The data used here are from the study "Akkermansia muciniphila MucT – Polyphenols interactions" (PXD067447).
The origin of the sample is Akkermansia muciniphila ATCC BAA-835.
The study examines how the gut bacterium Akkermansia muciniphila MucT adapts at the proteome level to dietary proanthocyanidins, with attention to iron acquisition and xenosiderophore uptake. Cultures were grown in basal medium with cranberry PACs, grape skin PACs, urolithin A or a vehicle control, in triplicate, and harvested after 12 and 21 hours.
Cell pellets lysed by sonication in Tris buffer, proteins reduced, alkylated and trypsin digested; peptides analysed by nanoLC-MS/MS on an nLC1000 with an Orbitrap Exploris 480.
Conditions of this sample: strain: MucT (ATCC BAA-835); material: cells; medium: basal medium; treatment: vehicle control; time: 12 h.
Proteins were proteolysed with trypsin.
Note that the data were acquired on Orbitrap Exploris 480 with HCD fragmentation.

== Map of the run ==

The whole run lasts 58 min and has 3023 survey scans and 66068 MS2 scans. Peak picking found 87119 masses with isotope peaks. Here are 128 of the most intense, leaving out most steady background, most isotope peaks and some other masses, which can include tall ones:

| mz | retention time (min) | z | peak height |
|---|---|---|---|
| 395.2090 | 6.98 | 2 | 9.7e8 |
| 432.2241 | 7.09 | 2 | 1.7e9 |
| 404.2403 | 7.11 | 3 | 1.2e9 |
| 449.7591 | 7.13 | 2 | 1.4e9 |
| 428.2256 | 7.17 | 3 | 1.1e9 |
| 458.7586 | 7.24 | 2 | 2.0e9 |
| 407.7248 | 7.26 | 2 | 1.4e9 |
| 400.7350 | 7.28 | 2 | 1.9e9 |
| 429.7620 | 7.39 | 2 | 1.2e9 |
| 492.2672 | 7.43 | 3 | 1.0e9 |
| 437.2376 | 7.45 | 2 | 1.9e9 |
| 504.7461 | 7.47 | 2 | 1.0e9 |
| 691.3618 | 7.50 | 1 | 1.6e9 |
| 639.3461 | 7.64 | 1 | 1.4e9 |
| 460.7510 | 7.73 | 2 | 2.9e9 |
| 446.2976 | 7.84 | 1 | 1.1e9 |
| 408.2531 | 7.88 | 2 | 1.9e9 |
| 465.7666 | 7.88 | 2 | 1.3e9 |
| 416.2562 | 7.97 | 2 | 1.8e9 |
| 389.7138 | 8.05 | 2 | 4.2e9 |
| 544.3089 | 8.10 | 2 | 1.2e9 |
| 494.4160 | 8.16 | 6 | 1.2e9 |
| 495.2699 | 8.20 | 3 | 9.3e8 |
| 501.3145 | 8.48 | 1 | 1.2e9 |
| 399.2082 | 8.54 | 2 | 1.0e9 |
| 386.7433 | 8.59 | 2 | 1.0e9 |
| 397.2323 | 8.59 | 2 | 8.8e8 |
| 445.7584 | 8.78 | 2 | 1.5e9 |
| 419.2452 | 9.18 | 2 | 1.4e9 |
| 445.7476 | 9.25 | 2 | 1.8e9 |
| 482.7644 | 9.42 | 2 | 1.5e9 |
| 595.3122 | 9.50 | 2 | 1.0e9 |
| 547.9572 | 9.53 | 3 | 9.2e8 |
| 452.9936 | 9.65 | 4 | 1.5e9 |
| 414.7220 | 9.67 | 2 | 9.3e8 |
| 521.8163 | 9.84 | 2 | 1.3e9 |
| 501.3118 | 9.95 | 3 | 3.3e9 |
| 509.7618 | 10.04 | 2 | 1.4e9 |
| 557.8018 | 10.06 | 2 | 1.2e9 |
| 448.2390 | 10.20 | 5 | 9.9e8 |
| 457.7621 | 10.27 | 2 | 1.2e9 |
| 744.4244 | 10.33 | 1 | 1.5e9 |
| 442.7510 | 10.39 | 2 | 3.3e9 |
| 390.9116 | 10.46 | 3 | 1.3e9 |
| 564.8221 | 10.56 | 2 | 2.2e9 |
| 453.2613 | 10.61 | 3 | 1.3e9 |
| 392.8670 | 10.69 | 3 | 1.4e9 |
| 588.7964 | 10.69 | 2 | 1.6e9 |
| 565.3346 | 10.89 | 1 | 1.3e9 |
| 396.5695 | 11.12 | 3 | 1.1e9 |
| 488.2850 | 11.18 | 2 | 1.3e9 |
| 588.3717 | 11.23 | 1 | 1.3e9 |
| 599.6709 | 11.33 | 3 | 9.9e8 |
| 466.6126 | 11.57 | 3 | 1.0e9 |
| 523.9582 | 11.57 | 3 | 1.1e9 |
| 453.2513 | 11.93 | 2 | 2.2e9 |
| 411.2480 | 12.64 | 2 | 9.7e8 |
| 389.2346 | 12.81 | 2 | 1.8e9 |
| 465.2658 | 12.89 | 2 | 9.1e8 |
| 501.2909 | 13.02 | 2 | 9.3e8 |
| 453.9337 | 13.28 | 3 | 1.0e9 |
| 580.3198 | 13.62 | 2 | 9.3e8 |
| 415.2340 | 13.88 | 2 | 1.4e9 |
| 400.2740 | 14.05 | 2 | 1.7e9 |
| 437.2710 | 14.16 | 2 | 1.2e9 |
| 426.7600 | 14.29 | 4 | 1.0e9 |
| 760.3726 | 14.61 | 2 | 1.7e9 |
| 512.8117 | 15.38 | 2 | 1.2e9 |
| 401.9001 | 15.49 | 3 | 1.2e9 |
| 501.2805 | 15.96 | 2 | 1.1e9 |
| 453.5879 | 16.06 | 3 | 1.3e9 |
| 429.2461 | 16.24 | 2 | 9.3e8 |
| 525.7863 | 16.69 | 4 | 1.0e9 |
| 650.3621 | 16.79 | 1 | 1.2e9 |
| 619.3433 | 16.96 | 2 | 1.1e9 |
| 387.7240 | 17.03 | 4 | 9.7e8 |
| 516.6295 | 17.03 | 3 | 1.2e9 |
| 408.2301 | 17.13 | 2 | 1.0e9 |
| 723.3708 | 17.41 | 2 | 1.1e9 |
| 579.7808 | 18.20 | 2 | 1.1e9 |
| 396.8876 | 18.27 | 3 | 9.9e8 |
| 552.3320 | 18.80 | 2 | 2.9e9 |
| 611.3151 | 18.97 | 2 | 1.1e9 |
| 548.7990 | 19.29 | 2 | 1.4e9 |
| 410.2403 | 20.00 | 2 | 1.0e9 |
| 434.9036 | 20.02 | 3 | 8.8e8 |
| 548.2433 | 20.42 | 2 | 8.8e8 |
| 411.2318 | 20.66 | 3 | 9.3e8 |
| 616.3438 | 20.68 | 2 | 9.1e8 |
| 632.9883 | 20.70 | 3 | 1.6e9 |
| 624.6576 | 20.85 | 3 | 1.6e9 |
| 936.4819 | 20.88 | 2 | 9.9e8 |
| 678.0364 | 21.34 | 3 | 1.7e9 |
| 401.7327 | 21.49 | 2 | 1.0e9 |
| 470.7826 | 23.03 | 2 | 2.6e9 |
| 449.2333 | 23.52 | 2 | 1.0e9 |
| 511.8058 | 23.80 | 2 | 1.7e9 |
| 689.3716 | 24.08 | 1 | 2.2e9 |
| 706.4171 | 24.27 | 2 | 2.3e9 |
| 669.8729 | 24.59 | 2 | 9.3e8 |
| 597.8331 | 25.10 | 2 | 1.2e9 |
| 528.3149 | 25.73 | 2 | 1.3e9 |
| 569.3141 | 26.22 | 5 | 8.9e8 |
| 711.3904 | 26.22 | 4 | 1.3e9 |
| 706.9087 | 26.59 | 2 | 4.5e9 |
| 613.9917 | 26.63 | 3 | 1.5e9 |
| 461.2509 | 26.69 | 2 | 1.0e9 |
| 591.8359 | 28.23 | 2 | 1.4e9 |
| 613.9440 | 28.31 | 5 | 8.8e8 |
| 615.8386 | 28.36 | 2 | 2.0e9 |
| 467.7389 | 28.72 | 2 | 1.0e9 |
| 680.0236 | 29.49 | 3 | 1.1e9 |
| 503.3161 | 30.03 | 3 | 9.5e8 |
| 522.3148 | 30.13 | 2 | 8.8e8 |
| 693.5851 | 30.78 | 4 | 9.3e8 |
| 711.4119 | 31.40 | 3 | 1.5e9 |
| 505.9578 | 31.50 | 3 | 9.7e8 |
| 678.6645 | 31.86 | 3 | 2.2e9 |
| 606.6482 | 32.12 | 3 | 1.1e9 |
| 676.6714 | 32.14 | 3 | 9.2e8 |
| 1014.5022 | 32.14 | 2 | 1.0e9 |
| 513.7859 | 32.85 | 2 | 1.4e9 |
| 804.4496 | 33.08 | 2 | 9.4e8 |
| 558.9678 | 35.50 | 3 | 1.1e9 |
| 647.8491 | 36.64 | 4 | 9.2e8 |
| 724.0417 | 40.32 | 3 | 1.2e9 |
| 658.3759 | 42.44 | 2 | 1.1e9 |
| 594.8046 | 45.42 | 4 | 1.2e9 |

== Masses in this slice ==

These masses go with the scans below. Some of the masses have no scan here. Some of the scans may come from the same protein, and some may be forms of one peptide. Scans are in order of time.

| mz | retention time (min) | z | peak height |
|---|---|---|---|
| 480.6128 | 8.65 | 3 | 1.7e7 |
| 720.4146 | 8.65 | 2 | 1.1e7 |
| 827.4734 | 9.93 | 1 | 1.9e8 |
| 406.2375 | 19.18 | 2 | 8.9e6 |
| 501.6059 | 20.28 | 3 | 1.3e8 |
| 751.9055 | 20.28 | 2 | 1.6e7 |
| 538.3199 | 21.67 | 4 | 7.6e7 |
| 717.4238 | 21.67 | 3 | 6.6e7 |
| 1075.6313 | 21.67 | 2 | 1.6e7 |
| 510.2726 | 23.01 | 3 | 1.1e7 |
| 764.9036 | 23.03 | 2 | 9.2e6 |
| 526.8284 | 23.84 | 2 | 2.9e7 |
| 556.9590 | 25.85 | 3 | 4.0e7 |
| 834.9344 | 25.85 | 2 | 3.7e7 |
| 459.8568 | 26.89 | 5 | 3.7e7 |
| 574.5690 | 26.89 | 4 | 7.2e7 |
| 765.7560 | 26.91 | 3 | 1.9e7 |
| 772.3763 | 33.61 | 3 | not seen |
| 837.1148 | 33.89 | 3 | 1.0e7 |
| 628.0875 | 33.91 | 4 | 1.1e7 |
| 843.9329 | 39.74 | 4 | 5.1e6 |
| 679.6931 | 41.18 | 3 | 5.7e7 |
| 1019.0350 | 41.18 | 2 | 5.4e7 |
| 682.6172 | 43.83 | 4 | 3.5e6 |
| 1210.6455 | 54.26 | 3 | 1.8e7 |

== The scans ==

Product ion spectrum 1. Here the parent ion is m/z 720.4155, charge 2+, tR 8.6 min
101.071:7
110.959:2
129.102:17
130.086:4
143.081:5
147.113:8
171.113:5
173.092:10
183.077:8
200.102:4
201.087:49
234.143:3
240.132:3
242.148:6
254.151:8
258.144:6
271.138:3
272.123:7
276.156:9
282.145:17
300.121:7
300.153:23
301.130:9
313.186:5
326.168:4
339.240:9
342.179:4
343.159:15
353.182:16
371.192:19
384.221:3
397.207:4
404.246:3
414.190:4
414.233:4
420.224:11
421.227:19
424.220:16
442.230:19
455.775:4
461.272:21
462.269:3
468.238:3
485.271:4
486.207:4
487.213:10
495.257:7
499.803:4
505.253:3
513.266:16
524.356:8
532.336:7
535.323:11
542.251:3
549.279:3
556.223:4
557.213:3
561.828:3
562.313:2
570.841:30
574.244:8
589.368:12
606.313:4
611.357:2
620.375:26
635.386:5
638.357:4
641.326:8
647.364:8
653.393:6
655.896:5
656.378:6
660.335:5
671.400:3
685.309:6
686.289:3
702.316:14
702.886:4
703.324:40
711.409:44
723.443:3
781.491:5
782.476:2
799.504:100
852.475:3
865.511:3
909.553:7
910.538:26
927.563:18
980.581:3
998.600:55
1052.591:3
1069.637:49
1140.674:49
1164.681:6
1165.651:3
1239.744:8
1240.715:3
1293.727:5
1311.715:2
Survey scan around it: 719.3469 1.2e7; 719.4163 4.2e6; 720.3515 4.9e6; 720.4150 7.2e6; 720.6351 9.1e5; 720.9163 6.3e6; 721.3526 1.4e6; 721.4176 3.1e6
Marked peaks:
147.113: y1 +K
276.156: y2 +E
461.272: y4 +GK
589.368: y5 +K
799.504: y7 +PL
927.563: y8 +Q
998.600: y9 +A
499.803: y9 2+
1069.637: y10 +A
535.323: y10 2+
1140.674: y11 +A
570.841: y11 2+
1239.744: y12 +V
620.375: y12 2+
655.896: y13 2+ +A
201.087: b2 +EA
300.153: b3 +V
371.192: b4 +A
442.230: b5 +A
513.266: b6 +A
641.326: b7 +Q
1164.681: b12
1293.727: b13 +E
647.364: b13 2+
129.102: y1-H2O
130.086: y1-NH3
258.144: y2-H2O
781.491: y7-H2O
782.476: y7-NH3
909.553: y8-H2O
910.538: y8-NH3
455.775: y8-NH3 2+
980.581: y9-H2O
183.077: b2-H2O
282.145: b3-H2O
353.182: b4-H2O
424.220: b5-H2O
495.257: b6-H2O
638.357: b13-H2O 2+
173.092: a2
414.233: a5
485.271: a6
711.409: precursor-H2O 2+
143.081: int(AA)
171.113: int(AV)
200.102: int(AQ)
242.148: int(AVA)
313.186: int(AVAA)
339.240: int(PLK)
342.179: int(AAAQ)
524.356: int(PLKGK)
101.071: immonium Q
Leading candidate: EAVAAAQPLKGKEK [99%]
From: Thioredoxin domain (Amuc_1841, B2UN47)

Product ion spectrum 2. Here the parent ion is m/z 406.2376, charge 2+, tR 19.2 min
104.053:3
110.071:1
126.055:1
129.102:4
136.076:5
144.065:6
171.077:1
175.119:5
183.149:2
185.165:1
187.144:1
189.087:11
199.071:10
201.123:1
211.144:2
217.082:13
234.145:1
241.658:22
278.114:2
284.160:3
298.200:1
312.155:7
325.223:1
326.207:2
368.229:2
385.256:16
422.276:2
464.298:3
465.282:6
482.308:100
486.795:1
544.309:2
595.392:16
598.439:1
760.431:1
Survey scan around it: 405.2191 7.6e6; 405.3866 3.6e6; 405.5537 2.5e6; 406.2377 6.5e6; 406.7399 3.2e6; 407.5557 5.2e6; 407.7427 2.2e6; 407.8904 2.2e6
Marked peaks:
175.119: y1 +R
385.256: y3 +PI
482.308: y4 +P
241.658: y4 2+
595.392: y5 +L
298.200: y5 2+
217.082: b2 +DT
368.229: y3-NH3
464.298: y4-H2O
465.282: y4-NH3
199.071: b2-H2O
312.155: b3-H2O
189.087: a2
183.149: int(LP-CO)
211.144: int(LP)
Leading candidate: DTLPPIR [99%]
From: Thioredoxin domain (Amuc_1841, B2UN47)

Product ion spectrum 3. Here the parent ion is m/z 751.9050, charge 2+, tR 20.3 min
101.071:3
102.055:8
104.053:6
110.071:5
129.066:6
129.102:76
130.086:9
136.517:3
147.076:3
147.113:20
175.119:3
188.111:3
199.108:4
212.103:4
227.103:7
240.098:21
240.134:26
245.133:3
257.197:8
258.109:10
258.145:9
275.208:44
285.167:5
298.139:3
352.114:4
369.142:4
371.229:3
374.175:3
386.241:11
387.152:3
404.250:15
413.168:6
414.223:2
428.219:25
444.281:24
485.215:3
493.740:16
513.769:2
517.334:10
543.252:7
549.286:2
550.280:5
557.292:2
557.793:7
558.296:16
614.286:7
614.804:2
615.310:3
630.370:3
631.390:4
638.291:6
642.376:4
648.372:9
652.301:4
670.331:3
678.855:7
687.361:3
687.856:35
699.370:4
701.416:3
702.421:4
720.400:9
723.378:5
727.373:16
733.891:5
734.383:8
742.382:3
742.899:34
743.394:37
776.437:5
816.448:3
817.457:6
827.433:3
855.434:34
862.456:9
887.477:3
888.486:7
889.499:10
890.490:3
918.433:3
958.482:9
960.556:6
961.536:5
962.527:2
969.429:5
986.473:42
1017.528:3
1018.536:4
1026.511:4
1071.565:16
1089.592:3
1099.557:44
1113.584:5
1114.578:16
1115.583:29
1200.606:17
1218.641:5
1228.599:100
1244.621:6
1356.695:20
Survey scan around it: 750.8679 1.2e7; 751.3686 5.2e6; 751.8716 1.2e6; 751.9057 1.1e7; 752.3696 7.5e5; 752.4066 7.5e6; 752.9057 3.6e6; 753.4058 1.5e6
Marked peaks:
147.113: y1 +K
275.208: y2 +K
404.250: y3 +E
517.334: y4 +L
648.372: y5 +M
776.437: y6 +Q
960.556: y8 +AL
1089.592: y9 +E
1218.641: y10 +E
129.066: b2 +AG
285.167: b3 +R
543.252: b5 +EE
614.286: b6 +A
727.373: b7 +L
855.434: b8 +Q
428.219: b8 2+
986.473: b9 +M
493.740: b9 2+
1099.557: b10 +L
550.280: b10 2+
1228.599: b11 +E
614.804: b11 2+
1356.695: b12 +K
678.855: b12 2+
129.102: y1-H2O
130.086: y1-NH3
257.197: y2-H2O
386.241: y3-H2O
630.370: y5-H2O
670.331: b12-NH3 2+
101.071: a2
827.433: a8
958.482: a9
1071.565: a10
1200.606: a11
742.899: precursor-H2O 2+
743.394: precursor-NH3 2+
240.134: int(EK-H2O)
245.133: int(ML)
258.145: int(EK)
371.229: int(LEK)
374.175: int(MLE)
102.055: immonium E
104.053: immonium M
615.310: b11 2+ M+1
Leading candidate: AGREEALQMLEKK [99%]
From: Thioredoxin domain (Amuc_1841, B2UN47)
Likely interfering peptide: EQEPEADASVPSIK (2+), giving b2 258.109, b3 387.152, y4 444.281, y7 701.416, y8 816.448, y11 1113.584

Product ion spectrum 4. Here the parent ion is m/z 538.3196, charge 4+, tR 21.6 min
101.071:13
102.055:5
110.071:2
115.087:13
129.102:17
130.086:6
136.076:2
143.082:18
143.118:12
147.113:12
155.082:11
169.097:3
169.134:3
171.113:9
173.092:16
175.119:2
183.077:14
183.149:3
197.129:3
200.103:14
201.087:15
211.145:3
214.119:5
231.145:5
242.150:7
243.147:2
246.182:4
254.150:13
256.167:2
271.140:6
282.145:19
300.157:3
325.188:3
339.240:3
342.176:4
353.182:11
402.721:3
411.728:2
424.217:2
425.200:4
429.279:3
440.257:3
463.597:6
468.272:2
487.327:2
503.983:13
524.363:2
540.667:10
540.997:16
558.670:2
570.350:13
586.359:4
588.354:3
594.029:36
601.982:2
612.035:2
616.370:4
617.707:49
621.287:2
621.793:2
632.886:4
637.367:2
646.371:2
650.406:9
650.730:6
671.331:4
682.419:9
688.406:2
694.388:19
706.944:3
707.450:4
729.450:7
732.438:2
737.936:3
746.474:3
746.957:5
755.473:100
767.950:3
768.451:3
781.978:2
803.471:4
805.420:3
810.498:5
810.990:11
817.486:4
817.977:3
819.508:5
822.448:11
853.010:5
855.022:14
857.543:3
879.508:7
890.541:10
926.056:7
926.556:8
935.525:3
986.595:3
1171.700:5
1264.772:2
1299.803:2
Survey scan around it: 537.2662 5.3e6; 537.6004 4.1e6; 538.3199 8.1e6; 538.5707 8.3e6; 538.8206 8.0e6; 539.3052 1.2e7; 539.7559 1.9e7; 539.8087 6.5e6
Relative to scan 1, this peptide measures about 710.43 Da heavier. The peaks in common include scan 1's b2, b3 and y1. Moved by the same mass, divided by the ion's charge: scan 1's y2 to 986.595 (y8 here), y4 to 1171.700 (y10 here), y5 to 1299.803 (y11 here), y9 2+ to 855.022 (y15 2+ here), y10 2+ to 890.541 (y16 2+ here).
Marked peaks:
147.113: y1 +K
246.182: y2 +V
487.327: y4 +QL
616.370: y5 +E
729.450: y6 +L
857.543: y7 +K
429.279: y7 2+
986.595: y8 +E
1171.700: y10 +GK
586.359: y10 2+
1299.803: y11 +K
650.406: y11 2+
706.944: y12 2+ +L
755.473: y13 2+ +P
503.983: y13 3+
819.508: y14 2+ +Q
855.022: y15 2+ +A
570.350: y15 3+
890.541: y16 2+ +A
594.029: y16 3+
926.056: y17 2+ +A
617.707: y17 3+
650.730: y18 3+ +V
201.087: b2 +EA
300.157: b3 +V
767.950: b15 2+
129.102: y1-H2O
130.086: y1-NH3
746.474: y13-H2O 2+
746.957: y13-NH3 2+
810.498: y14-H2O 2+
810.990: y14-NH3 2+
183.077: b2-H2O
282.145: b3-H2O
353.182: b4-H2O
424.217: b5-H2O
102.055: a1
173.092: a2
143.118: int(AV-CO)
171.113: int(AV)
183.149: int(PL-CO)
200.103: int(AQ)
211.145: int(PL)
214.119: int(AAA)
242.150: int(QL)
271.140: int(AAQ)
339.240: int(PLK)
342.176: int(AAAQ)
101.071: immonium Q
707.450: y12 2+ M+1
768.451: b15 2+ M+1
926.556: y17 2+ M+1
Leading candidate: EAVAAAQPLKGKEKLEQLVK [99%]
From: Thioredoxin domain (Amuc_1841, B2UN47)
Likely interfering peptide: AALQGSYIVR (2+), giving b2 143.082, y1 175.119, b3 256.167, y5 637.367, y6 694.388, y7 822.448

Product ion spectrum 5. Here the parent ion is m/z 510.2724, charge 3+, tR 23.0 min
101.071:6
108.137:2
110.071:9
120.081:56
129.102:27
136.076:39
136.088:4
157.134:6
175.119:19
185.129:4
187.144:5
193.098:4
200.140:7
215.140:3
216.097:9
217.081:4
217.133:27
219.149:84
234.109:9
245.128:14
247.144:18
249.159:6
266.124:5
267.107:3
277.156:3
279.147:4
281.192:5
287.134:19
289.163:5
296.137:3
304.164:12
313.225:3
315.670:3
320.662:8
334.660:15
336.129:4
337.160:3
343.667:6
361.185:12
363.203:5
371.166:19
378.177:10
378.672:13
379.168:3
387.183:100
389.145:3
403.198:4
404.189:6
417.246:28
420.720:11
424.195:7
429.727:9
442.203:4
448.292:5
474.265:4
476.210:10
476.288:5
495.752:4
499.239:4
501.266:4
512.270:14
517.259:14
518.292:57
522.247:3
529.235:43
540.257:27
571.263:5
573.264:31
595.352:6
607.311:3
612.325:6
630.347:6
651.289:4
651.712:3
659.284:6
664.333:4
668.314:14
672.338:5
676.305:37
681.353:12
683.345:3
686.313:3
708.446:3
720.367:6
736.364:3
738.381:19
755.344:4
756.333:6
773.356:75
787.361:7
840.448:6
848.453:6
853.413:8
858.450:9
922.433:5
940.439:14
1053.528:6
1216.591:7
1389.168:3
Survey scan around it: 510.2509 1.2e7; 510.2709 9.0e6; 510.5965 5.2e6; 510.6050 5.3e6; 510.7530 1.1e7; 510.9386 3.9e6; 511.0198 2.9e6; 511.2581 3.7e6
Marked peaks:
175.119: y1 +R
304.164: y2 +E
417.246: y3 +L
518.292: y4 +T
681.353: y5 +Y
738.381: y6 +G
853.413: y7 +D
940.439: y8 +S
1053.528: y9 +I
1216.591: y10 +Y
185.129: b2 +IA
313.225: b3 +K
476.288: b4 +Y
848.453: b8
287.134: y2-NH3
501.266: y4-NH3
664.333: y5-NH3
720.367: y6-H2O
361.185: y6-NH3 2+
922.433: y8-H2O
157.134: a2
448.292: a4
363.203: int(AKY)
136.076: immonium Y
Leading candidate: IAKYISDGYTLER [99%]
From: Thioredoxin domain (Amuc_1841, B2UN47)
Likely interfering peptide: FVPFSAHQS (2+), giving y2 234.109, b2 247.144, y3 371.166, y4 442.203, y5 529.235, y6 676.305, y7 773.356

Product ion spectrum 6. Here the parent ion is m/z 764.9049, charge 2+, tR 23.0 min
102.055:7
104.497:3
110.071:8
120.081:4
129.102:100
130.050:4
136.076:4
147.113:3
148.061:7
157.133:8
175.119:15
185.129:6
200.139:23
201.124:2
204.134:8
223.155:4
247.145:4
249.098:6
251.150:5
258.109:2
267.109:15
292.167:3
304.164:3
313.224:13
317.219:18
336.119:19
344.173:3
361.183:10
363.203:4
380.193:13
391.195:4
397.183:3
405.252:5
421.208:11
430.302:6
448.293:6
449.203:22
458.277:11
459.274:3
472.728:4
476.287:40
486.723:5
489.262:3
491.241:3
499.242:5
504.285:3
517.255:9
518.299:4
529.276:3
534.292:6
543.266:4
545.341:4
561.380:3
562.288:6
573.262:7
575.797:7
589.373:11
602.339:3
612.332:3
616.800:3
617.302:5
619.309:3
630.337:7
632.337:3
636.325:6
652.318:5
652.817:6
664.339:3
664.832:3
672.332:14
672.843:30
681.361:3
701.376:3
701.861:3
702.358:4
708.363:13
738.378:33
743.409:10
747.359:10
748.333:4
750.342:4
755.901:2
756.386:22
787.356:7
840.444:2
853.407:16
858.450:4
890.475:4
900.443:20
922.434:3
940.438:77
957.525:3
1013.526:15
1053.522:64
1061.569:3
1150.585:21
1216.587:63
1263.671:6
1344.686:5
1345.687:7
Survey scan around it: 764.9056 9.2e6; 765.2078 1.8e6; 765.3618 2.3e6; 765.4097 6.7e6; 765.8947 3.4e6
The same neutral mass as scan 5, at another charge and at about the same time. Shared peaks include that scan's y2, y4, y5, y6, y7, y8, y9 and y10.
Marked peaks:
175.119: y1 +R
304.164: y2 +E
518.299: y4 +TL
681.361: y5 +Y
738.378: y6 +G
853.407: y7 +D
940.438: y8 +S
1053.522: y9 +I
1216.587: y10 +Y
1344.686: y11 +K
672.843: y11 2+
708.363: y12 2+ +A
185.129: b2 +IA
313.224: b3 +K
476.287: b4 +Y
589.373: b5 +I
361.183: y6-NH3 2+
922.434: y8-H2O
458.277: b4-H2O
157.133: a2
448.293: a4
561.380: a5
755.901: precursor-H2O 2+
756.386: precursor-NH3 2+
200.139: int(AK)
201.124: int(IS)
292.167: int(KY)
336.119: int(DGY)
363.203: int(AKY)
405.252: int(KYI)
102.055: immonium E
136.076: immonium Y
1345.687: y11 M+1
Leading candidate: IAKYISDGYTLER [99%]
From: Thioredoxin domain (Amuc_1841, B2UN47)
Likely interfering peptide: EHIHILDVPDGER (2+), giving b2 267.109, b3 380.193, b4 517.255, y5 573.262, b5 630.337, y6 672.332, y7 787.356, b7 858.450, y8 900.443, y9 1013.526, y10 1150.585, y11 1263.671

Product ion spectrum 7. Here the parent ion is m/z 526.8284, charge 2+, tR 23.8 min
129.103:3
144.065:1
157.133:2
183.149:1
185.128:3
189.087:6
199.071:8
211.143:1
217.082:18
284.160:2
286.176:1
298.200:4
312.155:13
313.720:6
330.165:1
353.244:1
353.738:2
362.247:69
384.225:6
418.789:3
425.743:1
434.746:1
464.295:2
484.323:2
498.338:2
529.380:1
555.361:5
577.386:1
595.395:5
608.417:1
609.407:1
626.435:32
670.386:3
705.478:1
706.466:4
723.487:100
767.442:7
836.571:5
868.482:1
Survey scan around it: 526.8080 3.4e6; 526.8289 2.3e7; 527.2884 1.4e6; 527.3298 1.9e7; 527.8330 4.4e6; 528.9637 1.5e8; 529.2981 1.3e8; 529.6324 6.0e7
Relative to scan 2, this peptide measures about 241.18 Da heavier. The peaks in common include that scan's b2. Shifted by that mass, divided by the ion's charge: that scan's y3 to 626.435 (y5 here), y4 to 723.487 (y6 here), y4 2+ to 362.247 (y6 2+ here), y5 to 836.571 (y7 here), y5 2+ to 418.789 (y7 2+ here).
Marked peaks:
529.380: y4
626.435: y5 +P
313.720: y5 2+
723.487: y6 +P
362.247: y6 2+
836.571: y7 +L
418.789: y7 2+
217.082: b2 +DT
330.165: b3 +L
129.103: y1-H2O
609.407: y5-NH3
706.466: y6-NH3
199.071: b2-H2O
312.155: b3-H2O
189.087: a2
183.149: int(LP-CO)
211.143: int(LP)
464.295: int(PPIR)
Leading candidate: DTLPPIRLK [99%]
From: Thioredoxin domain (Amuc_1841, B2UN47)
Likely interfering peptide: ALTPDAPVLR (2+), giving b2 185.128, b3 286.176, y4 484.323, y5 555.361, y6 670.386, y7 767.442, y8 868.482

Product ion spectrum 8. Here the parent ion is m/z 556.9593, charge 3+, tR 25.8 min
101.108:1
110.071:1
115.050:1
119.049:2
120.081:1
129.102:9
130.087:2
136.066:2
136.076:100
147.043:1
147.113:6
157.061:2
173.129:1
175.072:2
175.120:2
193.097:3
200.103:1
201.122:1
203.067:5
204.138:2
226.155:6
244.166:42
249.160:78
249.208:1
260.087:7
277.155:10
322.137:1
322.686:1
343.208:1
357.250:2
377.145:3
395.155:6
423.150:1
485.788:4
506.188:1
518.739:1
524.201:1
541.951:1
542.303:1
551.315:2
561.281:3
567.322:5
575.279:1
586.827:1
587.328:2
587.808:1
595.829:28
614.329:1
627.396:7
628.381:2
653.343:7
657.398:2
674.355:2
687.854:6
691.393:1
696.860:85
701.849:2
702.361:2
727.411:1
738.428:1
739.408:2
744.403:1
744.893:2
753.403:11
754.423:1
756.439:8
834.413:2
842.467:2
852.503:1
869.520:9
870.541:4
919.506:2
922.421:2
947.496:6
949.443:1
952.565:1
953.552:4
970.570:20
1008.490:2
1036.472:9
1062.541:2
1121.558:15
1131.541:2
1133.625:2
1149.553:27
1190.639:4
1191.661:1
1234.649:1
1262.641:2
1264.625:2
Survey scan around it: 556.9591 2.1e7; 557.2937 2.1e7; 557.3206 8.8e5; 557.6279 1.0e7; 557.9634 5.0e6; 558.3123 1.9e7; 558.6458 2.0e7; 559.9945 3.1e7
Marked peaks:
147.113: y1 +K
244.166: y2 +P
357.250: y3 +L
627.396: y5 +RN
756.439: y6 +E
869.520: y7 +L
970.570: y8 +T
485.788: y8 2+
1133.625: y9 +Y
567.322: y9 2+
595.829: y10 2+ +G
653.343: y11 2+ +D
696.860: y12 2+ +S
753.403: y13 2+ +I
277.155: b2 +YI
129.102: y1-H2O
130.087: y1-NH3
226.155: y2-H2O
738.428: y6-H2O
739.408: y6-NH3
952.565: y8-H2O
586.827: y10-H2O 2+
687.854: y12-H2O 2+
744.403: y13-H2O 2+
744.893: y13-NH3 2+
249.160: a2
173.129: int(IS-CO)
175.072: int(SD-CO)
201.122: int(IS)
203.067: int(SD)
260.087: int(SDG)
423.150: int(SDGY)
101.108: immonium K
136.076: immonium Y
Leading candidate: YISDGYTLERNLPK [99%]
From: Thioredoxin domain (Amuc_1841, B2UN47)

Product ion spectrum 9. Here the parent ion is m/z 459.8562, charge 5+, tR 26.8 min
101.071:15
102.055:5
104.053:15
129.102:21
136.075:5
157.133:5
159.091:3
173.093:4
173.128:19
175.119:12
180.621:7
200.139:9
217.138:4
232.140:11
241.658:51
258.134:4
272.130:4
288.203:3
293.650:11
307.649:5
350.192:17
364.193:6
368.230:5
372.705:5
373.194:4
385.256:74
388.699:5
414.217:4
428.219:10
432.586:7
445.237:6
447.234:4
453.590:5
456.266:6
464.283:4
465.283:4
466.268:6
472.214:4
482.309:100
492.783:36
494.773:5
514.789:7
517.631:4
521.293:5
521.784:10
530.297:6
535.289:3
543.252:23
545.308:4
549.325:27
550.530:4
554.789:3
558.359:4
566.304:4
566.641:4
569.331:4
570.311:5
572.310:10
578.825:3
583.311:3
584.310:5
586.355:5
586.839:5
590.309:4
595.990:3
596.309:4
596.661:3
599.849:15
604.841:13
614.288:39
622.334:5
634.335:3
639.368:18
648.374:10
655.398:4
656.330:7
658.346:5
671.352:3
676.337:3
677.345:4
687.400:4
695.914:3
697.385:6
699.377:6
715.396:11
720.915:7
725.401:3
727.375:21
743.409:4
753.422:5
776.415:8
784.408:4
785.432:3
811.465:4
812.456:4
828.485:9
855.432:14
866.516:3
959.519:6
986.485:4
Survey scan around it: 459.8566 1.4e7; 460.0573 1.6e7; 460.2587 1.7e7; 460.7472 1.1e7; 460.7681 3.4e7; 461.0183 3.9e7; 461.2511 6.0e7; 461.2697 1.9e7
Relative to scan 3, the neutral mass is about 792.45 Da heavier. The peaks in common include scan 3's b5, b6, b7, b8 and b8 2+.
Marked peaks:
175.119: y1 +R
288.203: y2 +I
385.256: y3 +P
482.309: y4 +P
241.658: y4 2+
811.465: y7 +DTL
655.398: y11 2+
720.915: y12 2+ +M
543.252: b5
272.130: b5 2+
614.288: b6 +A
307.649: b6 2+
727.375: b7 +L
364.193: b7 2+
855.432: b8 +Q
428.219: b8 2+
368.230: y3-NH3
465.283: y4-NH3
101.071: a2
699.377: a7
472.214: int(GREE)
102.055: immonium E
104.053: immonium M
Leading candidate: AGREEALQMLEKKDTLPPIR [99%]
From: Thioredoxin domain (Amuc_1841, B2UN47)

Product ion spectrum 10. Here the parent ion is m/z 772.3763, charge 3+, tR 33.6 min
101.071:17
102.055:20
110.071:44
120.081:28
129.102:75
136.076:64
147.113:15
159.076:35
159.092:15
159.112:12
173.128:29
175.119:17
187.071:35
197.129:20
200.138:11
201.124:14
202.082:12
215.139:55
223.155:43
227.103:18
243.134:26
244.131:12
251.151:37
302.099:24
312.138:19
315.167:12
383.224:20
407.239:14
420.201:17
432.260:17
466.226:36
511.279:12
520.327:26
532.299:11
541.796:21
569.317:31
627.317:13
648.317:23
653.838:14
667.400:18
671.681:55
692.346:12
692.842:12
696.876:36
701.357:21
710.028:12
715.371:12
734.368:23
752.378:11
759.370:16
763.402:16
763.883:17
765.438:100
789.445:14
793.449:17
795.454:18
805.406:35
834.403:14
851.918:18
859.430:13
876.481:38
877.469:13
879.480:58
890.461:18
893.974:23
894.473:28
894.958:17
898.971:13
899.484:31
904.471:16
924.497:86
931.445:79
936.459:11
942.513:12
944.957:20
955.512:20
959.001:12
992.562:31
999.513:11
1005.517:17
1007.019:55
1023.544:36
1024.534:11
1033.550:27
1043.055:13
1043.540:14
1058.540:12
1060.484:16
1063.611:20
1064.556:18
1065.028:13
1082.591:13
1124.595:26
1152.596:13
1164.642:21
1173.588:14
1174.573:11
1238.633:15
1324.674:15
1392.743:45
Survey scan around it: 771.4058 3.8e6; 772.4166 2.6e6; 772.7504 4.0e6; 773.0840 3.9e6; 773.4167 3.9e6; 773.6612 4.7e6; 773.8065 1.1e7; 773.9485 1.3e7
Marked peaks:
175.119: y1 +R
420.201: y3 +NM
648.317: y5 +ID
834.403: y6 +W
931.445: y7 +P
466.226: y7 2+
1060.484: y8 +E
1173.588: y9 +L
715.371: y11 2+ +KK
893.974: y15 2+
1007.019: y17 2+ +PE
671.681: y17 3+
187.071: b2 +DA
302.099: b3 +D
692.346: b13 2+
890.461: b16 2+ +PWI
159.076: a2
101.071: immonium Q
102.055: immonium E
159.092: immonium W
692.842: b13 2+ M+1
894.473: y15 2+ M+1
Leading candidate: DADPESQAAKKLEPWIDNMR with an M+1 precursor [99%]
From: Thioredoxin domain (Amuc_1841, B2UN47)

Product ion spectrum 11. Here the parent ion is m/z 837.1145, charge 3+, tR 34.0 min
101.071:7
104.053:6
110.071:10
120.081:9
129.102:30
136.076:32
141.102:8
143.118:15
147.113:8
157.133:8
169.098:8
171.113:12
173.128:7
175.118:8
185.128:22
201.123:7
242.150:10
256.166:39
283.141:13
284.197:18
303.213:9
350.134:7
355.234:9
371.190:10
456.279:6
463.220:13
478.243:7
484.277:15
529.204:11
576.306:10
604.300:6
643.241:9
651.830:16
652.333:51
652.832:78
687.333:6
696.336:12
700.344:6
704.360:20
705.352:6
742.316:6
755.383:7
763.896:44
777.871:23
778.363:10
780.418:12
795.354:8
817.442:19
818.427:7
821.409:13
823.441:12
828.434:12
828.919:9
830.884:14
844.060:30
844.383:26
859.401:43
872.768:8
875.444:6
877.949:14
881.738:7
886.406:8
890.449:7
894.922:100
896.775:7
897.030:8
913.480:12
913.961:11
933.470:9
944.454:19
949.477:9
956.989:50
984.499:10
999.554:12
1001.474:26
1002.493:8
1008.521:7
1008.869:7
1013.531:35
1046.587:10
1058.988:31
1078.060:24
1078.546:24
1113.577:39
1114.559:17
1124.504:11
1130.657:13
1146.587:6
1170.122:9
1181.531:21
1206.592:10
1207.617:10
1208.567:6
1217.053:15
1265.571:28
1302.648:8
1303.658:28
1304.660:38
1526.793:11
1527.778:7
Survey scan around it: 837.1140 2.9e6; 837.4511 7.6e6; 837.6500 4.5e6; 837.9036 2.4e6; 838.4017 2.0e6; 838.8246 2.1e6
Marked peaks:
147.113: y1 +K
1526.793: y13
763.896: y13 2+
821.409: y14 2+ +D
877.949: y15 2+ +L
913.480: y16 2+ +A
956.989: y17 2+ +S
1013.531: y18 2+ +I
1078.060: y19 2+ +E
1113.577: y20 2+ +A
1170.122: y21 2+ +I
171.113: b2 +GL
284.197: b3 +I
355.234: b4 +A
484.277: b5 +E
129.102: y1-H2O
755.383: y13-NH3 2+
143.118: a2
456.279: a5
120.081: immonium F
136.076: immonium Y
Leading candidate: GLIAEISALDPEDKYGFAKKSEK [90%]
From: Thioredoxin domain (Amuc_1841, B2UN47)
Likely interfering peptide: LGYELQLPANMDNVAYYGRGPEENYADRK (4+), giving y2 303.213, b4 463.220, b5 576.306, b6 704.360, b7 817.442

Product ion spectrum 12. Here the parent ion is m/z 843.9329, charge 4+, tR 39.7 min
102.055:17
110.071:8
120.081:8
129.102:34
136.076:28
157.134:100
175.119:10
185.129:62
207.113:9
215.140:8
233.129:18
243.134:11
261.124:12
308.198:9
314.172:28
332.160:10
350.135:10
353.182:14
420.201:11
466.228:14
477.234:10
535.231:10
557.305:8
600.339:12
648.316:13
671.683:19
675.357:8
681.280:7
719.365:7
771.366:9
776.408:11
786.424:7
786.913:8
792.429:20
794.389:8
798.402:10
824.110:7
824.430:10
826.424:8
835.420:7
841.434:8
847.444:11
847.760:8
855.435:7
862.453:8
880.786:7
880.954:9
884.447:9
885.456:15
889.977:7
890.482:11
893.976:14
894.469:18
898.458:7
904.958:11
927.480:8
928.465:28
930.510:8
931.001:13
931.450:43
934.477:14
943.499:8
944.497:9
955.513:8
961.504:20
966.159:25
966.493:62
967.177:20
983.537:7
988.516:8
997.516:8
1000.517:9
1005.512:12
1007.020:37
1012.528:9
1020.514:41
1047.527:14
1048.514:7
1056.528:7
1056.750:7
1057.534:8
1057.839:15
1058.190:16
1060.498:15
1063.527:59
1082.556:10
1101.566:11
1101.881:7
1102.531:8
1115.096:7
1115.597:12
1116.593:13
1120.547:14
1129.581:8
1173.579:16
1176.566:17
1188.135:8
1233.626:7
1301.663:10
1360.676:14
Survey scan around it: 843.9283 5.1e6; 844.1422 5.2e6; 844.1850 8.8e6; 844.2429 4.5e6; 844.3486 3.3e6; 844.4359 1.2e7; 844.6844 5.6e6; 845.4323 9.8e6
Marked peaks:
175.119: y1 +R
420.201: y3 +NM
535.231: y4 +D
648.316: y5 +I
931.450: y7 +PW
466.228: y7 2+
1060.498: y8 +E
1173.579: y9 +L
1301.663: y10 +K
786.424: y13 2+ +AAK
893.976: y15 2+ +SQ
1007.020: y17 2+ +PE
671.683: y17 3+
847.760: y22 3+
885.456: y23 3+ +I
928.465: y24 3+ +E
966.159: y25 3+ +L
1020.514: y26 3+ +Y
1063.527: y27 3+ +E
185.129: b2 +AL
314.172: b3 +E
477.234: b4 +Y
719.365: b6 +LE
1360.676: b12
157.134: a2
215.140: int(LE-CO)
243.134: int(LE)
102.055: immonium E
136.076: immonium Y
966.493: y25 3+ M+1
Leading candidate: ALEYLEIARDADPESQAAKKLEPWIDNMR [99%]
From: Thioredoxin domain (Amuc_1841, B2UN47)

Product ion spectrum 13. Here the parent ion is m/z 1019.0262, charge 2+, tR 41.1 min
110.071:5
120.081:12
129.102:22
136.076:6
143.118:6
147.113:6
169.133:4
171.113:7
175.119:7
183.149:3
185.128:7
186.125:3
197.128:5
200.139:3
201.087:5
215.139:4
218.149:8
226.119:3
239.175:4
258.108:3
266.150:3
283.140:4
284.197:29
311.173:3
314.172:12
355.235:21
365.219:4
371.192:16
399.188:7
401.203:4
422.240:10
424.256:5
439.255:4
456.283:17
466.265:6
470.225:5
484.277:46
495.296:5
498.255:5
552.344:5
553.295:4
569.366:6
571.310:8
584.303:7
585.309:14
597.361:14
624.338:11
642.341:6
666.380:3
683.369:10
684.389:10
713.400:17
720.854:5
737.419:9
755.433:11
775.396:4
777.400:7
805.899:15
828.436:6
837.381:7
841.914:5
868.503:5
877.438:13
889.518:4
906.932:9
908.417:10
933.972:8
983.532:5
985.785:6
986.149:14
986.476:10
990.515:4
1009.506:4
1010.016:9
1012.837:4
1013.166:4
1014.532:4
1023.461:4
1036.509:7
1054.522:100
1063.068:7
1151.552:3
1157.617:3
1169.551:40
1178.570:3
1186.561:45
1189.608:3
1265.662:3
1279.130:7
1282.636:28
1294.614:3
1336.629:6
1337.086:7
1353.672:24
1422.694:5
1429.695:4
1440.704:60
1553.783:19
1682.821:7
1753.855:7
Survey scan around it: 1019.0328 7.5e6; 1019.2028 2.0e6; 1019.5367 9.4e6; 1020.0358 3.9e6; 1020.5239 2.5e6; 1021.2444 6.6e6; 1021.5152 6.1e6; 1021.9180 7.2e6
Compared with scan 11, the neutral mass is about 472.28 Da lighter. Shared peaks include that scan's b2, b3, b4, b5 and y1. Moved by the same mass, divided by the ion's charge: scan 11's y13 to 1054.522 (y9 here), y17 2+ to 720.854 (y13 2+ here), y18 2+ to 777.400 (y14 2+ here), y19 2+ to 841.914 (y15 2+ here), y20 2+ to 877.438 (y16 2+ here).
Marked peaks:
147.113: y1 +K
218.149: y2 +A
365.219: y3 +F
422.240: y4 +G
585.309: y5 +Y
713.400: y6 +K
828.436: y7 +D
1054.522: y9 +PE
1169.551: y10 +D
1282.636: y11 +L
1353.672: y12 +A
1440.704: y13 +S
720.854: y13 2+
1553.783: y14 +I
777.400: y14 2+
1682.821: y15 +E
841.914: y15 2+
1753.855: y16 +A
877.438: y16 2+
933.972: y17 2+ +I
990.515: y18 2+ +L
171.113: b2 +GL
284.197: b3 +I
355.235: b4 +A
484.277: b5 +E
597.361: b6 +I
684.389: b7 +S
755.433: b8 +A
868.503: b9 +L
983.532: b10 +D
129.102: y1-H2O
200.139: y2-H2O
1036.509: y9-H2O
1151.552: y10-H2O
1336.629: y12-NH3
1422.694: y13-H2O
466.265: b5-H2O
666.380: b7-H2O
737.419: b8-H2O
143.118: a2
456.283: a5
569.366: a6
1010.016: precursor-H2O 2+
185.128: int(IA)
201.087: int(AE)
314.172: int(IAE)
401.203: int(AEIS)
470.225: int(PEDK)
120.081: immonium F
136.076: immonium Y
Leading candidate: GLIAEISALDPEDKYGFAK [90%]
From: Thioredoxin domain (Amuc_1841, B2UN47)

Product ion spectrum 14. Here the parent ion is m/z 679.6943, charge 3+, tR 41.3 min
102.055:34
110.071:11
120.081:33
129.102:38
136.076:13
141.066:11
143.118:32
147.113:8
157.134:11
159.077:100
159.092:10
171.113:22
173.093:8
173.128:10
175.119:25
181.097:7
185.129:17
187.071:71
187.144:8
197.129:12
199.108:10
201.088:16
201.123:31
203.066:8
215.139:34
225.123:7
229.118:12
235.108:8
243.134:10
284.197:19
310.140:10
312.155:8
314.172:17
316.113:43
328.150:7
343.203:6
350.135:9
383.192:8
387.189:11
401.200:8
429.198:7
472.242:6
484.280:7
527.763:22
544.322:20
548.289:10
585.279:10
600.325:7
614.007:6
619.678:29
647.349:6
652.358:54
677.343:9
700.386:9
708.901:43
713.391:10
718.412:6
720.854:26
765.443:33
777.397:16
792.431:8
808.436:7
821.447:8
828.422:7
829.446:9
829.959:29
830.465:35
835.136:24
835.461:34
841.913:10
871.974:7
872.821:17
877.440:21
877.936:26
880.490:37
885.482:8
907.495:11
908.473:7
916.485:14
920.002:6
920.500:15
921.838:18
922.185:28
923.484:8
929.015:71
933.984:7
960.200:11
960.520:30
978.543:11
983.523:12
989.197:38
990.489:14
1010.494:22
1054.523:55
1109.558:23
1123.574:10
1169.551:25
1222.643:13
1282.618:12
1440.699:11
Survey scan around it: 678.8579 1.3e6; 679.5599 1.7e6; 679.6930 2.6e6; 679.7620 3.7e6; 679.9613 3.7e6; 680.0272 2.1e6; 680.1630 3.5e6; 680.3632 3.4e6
The same neutral mass as scan 13, at another charge and at about the same time. Shared peaks include scan 13's y10, y11, y13, y13 2+, y14 2+, y15 2+, y16 2+ and y17 2+.
Marked peaks:
147.113: y1 +K
713.391: y6
828.422: y7 +D
1054.523: y9 +PE
527.763: y9 2+
1169.551: y10 +D
585.279: y10 2+
1282.618: y11 +L
677.343: y12 2+ +A
1440.699: y13 +S
720.854: y13 2+
777.397: y14 2+ +I
841.913: y15 2+ +E
877.440: y16 2+ +A
933.984: y17 2+ +I
171.113: b2 +GL
284.197: b3 +I
484.280: b5 +AE
983.523: b10
129.102: y1-H2O
201.123: y2-NH3
143.118: a2
314.172: int(IAE)
387.189: int(SALD)
401.200: int(AEIS)
102.055: immonium E
120.081: immonium F
136.076: immonium Y
877.936: y16 2+ M+1
Leading candidate: GLIAEISALDPEDKYGFAK [99%]
From: Thioredoxin domain (Amuc_1841, B2UN47)

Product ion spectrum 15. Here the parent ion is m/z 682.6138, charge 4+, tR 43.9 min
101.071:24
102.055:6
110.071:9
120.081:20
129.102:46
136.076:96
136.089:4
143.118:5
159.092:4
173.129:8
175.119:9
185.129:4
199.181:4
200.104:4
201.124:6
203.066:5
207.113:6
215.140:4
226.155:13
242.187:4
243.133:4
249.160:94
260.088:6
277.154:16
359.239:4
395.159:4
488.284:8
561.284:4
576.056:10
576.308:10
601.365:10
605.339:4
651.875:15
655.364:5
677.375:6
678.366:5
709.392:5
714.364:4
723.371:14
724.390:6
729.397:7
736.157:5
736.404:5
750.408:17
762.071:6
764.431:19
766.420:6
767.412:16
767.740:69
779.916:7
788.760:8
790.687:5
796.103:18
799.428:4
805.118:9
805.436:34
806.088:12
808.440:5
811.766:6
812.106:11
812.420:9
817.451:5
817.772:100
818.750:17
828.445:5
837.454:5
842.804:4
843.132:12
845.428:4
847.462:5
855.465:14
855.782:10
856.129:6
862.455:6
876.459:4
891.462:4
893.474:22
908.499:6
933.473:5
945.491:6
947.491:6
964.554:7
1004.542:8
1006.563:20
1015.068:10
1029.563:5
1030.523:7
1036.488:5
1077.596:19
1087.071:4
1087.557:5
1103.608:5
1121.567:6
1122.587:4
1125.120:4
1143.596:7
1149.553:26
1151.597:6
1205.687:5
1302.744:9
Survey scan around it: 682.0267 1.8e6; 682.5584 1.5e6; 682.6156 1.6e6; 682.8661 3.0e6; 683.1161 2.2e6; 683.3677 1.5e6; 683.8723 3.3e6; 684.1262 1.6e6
Relative to scan 8, this peptide measures about 1058.57 Da heavier. Shared peaks include that scan's b2. Shifted by that mass, divided by the ion's charge: that scan's y1 to 1205.687 (y10 here), y2 to 1302.744 (y11 here), y8 2+ to 1015.068 (y17 2+ here), y10 2+ to 1125.120 (y19 2+ here).
Marked peaks:
175.119: y1 +R
359.239: y3 +IA
488.284: y4 +E
601.365: y5 +L
764.431: y6 +Y
893.474: y7 +E
1006.563: y8 +L
1077.596: y9 +A
1205.687: y10 +K
1302.744: y11 +P
651.875: y11 2+
964.554: y16 2+
1015.068: y17 2+ +T
1125.120: y19 2+ +GY
750.408: y19 3+
788.760: y20 3+ +D
817.772: y21 3+ +S
855.465: y22 3+ +I
277.154: b2 +YI
249.160: a2
678.366: precursor-NH3 4+
173.129: int(IS-CO)
185.129: int(AL)
201.124: int(IS)
203.066: int(SD)
215.140: int(TL)
226.155: int(PK)
243.133: int(LE)
260.088: int(SDG)
102.055: immonium E
136.076: immonium Y
Leading candidate: YISDGYTLERNLPKALEYLEIAR [99%]
From: Thioredoxin domain (Amuc_1841, B2UN47)

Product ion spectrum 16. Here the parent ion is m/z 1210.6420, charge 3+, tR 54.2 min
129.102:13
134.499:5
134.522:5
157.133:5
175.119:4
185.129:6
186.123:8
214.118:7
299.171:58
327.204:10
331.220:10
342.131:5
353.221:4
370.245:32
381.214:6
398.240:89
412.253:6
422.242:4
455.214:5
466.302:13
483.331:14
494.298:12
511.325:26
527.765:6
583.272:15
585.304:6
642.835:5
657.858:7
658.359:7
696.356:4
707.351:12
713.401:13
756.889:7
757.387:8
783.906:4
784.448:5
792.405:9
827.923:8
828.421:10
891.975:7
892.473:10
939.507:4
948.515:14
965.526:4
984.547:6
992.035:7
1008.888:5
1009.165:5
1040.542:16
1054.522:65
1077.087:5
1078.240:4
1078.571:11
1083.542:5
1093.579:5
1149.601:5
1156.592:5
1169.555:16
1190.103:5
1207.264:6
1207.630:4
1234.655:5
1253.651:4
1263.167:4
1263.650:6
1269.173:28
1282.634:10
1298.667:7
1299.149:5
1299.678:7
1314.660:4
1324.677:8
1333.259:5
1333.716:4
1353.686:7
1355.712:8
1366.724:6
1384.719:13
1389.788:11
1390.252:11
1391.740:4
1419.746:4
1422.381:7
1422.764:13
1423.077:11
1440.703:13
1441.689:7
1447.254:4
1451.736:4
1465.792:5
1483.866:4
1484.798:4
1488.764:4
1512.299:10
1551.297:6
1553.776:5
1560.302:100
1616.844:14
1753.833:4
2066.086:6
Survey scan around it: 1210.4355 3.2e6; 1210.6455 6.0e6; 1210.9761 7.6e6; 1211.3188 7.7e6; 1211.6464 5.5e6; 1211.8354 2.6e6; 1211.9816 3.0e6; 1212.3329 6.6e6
Against scan 14, this peptide measures about 1592.84 Da heavier. Recurring here: scan 14's y6, y7, y9, y9 2+, y10, y11 and y13.
Marked peaks:
422.242: y4
585.304: y5 +Y
713.401: y6 +K
828.421: y7 +D
1054.522: y9 +PE
527.765: y9 2+
1169.555: y10 +D
1282.634: y11 +L
1440.703: y13 +SA
1553.776: y14 +I
1269.173: y23 2+
1447.254: y26 2+ +DLQ
1560.302: y28 2+ +PE
1616.844: y29 2+ +L
185.129: b2 +AL
299.171: b3 +N
398.240: b4 +V
511.325: b5 +L
965.526: b9
129.102: y1-H2O
1324.677: y24-NH3 2+
1551.297: y28-H2O 2+
381.214: b4-NH3
494.298: b5-NH3
157.133: a2
370.245: a4
483.331: a5
186.123: int(KG)
214.118: int(NV)
327.204: int(LNV)
342.131: int(PED)
455.214: int(LPED)
583.272: int(PEDLQ)
Leading candidate: ALNVLPEDLQPFQKGLIAEISALDPEDKYGFAK [99%]
From: Thioredoxin domain (Amuc_1841, B2UN47)

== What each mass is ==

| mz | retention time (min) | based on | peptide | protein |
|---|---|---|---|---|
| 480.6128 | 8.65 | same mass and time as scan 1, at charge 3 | EAVAAAQPLKGKEK | Thioredoxin domain (B2UN47) |
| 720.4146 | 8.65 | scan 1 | EAVAAAQPLKGKEK | Thioredoxin domain (B2UN47) |
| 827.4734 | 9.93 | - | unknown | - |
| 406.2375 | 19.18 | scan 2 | DTLPPIR | Thioredoxin domain (B2UN47) |
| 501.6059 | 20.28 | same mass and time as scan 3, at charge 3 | AGREEALQMLEKK | Thioredoxin domain (B2UN47) |
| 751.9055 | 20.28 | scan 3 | AGREEALQMLEKK | Thioredoxin domain (B2UN47) |
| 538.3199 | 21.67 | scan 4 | EAVAAAQPLKGKEKLEQLVK | Thioredoxin domain (B2UN47) |
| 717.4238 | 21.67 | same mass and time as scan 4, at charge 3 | EAVAAAQPLKGKEKLEQLVK | Thioredoxin domain (B2UN47) |
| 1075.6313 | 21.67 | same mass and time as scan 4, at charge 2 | EAVAAAQPLKGKEKLEQLVK | Thioredoxin domain (B2UN47) |
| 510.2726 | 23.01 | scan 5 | IAKYISDGYTLER | Thioredoxin domain (B2UN47) |
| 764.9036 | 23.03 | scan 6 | IAKYISDGYTLER | Thioredoxin domain (B2UN47) |
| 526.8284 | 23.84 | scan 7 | DTLPPIRLK | Thioredoxin domain (B2UN47) |
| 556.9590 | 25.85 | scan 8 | YISDGYTLERNLPK | Thioredoxin domain (B2UN47) |
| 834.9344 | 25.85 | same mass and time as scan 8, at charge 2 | YISDGYTLERNLPK | Thioredoxin domain (B2UN47) |
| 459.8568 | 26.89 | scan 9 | AGREEALQMLEKKDTLPPIR | Thioredoxin domain (B2UN47) |
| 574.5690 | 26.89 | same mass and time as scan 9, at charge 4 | AGREEALQMLEKKDTLPPIR | Thioredoxin domain (B2UN47) |
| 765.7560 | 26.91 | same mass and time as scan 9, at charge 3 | AGREEALQMLEKKDTLPPIR | Thioredoxin domain (B2UN47) |
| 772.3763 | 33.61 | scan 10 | DADPESQAAKKLEPWIDNMR with an M+1 precursor | Thioredoxin domain (B2UN47) |
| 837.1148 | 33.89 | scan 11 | GLIAEISALDPEDKYGFAKKSEK | Thioredoxin domain (B2UN47) |
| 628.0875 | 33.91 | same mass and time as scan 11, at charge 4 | GLIAEISALDPEDKYGFAKKSEK | Thioredoxin domain (B2UN47) |
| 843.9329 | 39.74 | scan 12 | ALEYLEIARDADPESQAAKKLEPWIDNMR | Thioredoxin domain (B2UN47) |
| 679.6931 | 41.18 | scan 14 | GLIAEISALDPEDKYGFAK | Thioredoxin domain (B2UN47) |
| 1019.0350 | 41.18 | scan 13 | GLIAEISALDPEDKYGFAK | Thioredoxin domain (B2UN47) |
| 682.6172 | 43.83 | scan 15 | YISDGYTLERNLPKALEYLEIAR | Thioredoxin domain (B2UN47) |
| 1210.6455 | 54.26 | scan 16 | ALNVLPEDLQPFQKGLIAEISALDPEDKYGFAK | Thioredoxin domain (B2UN47) |

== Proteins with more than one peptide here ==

- Scans 1, 2, 3, 4, 5, 6, 7, 8, 9, 10, 11, 12, 13, 14, 15 and 16: 14 peptides of Thioredoxin domain (Amuc_1841, B2UN47). These scans cover residues 155-211 and 240-307 of its 314 residues.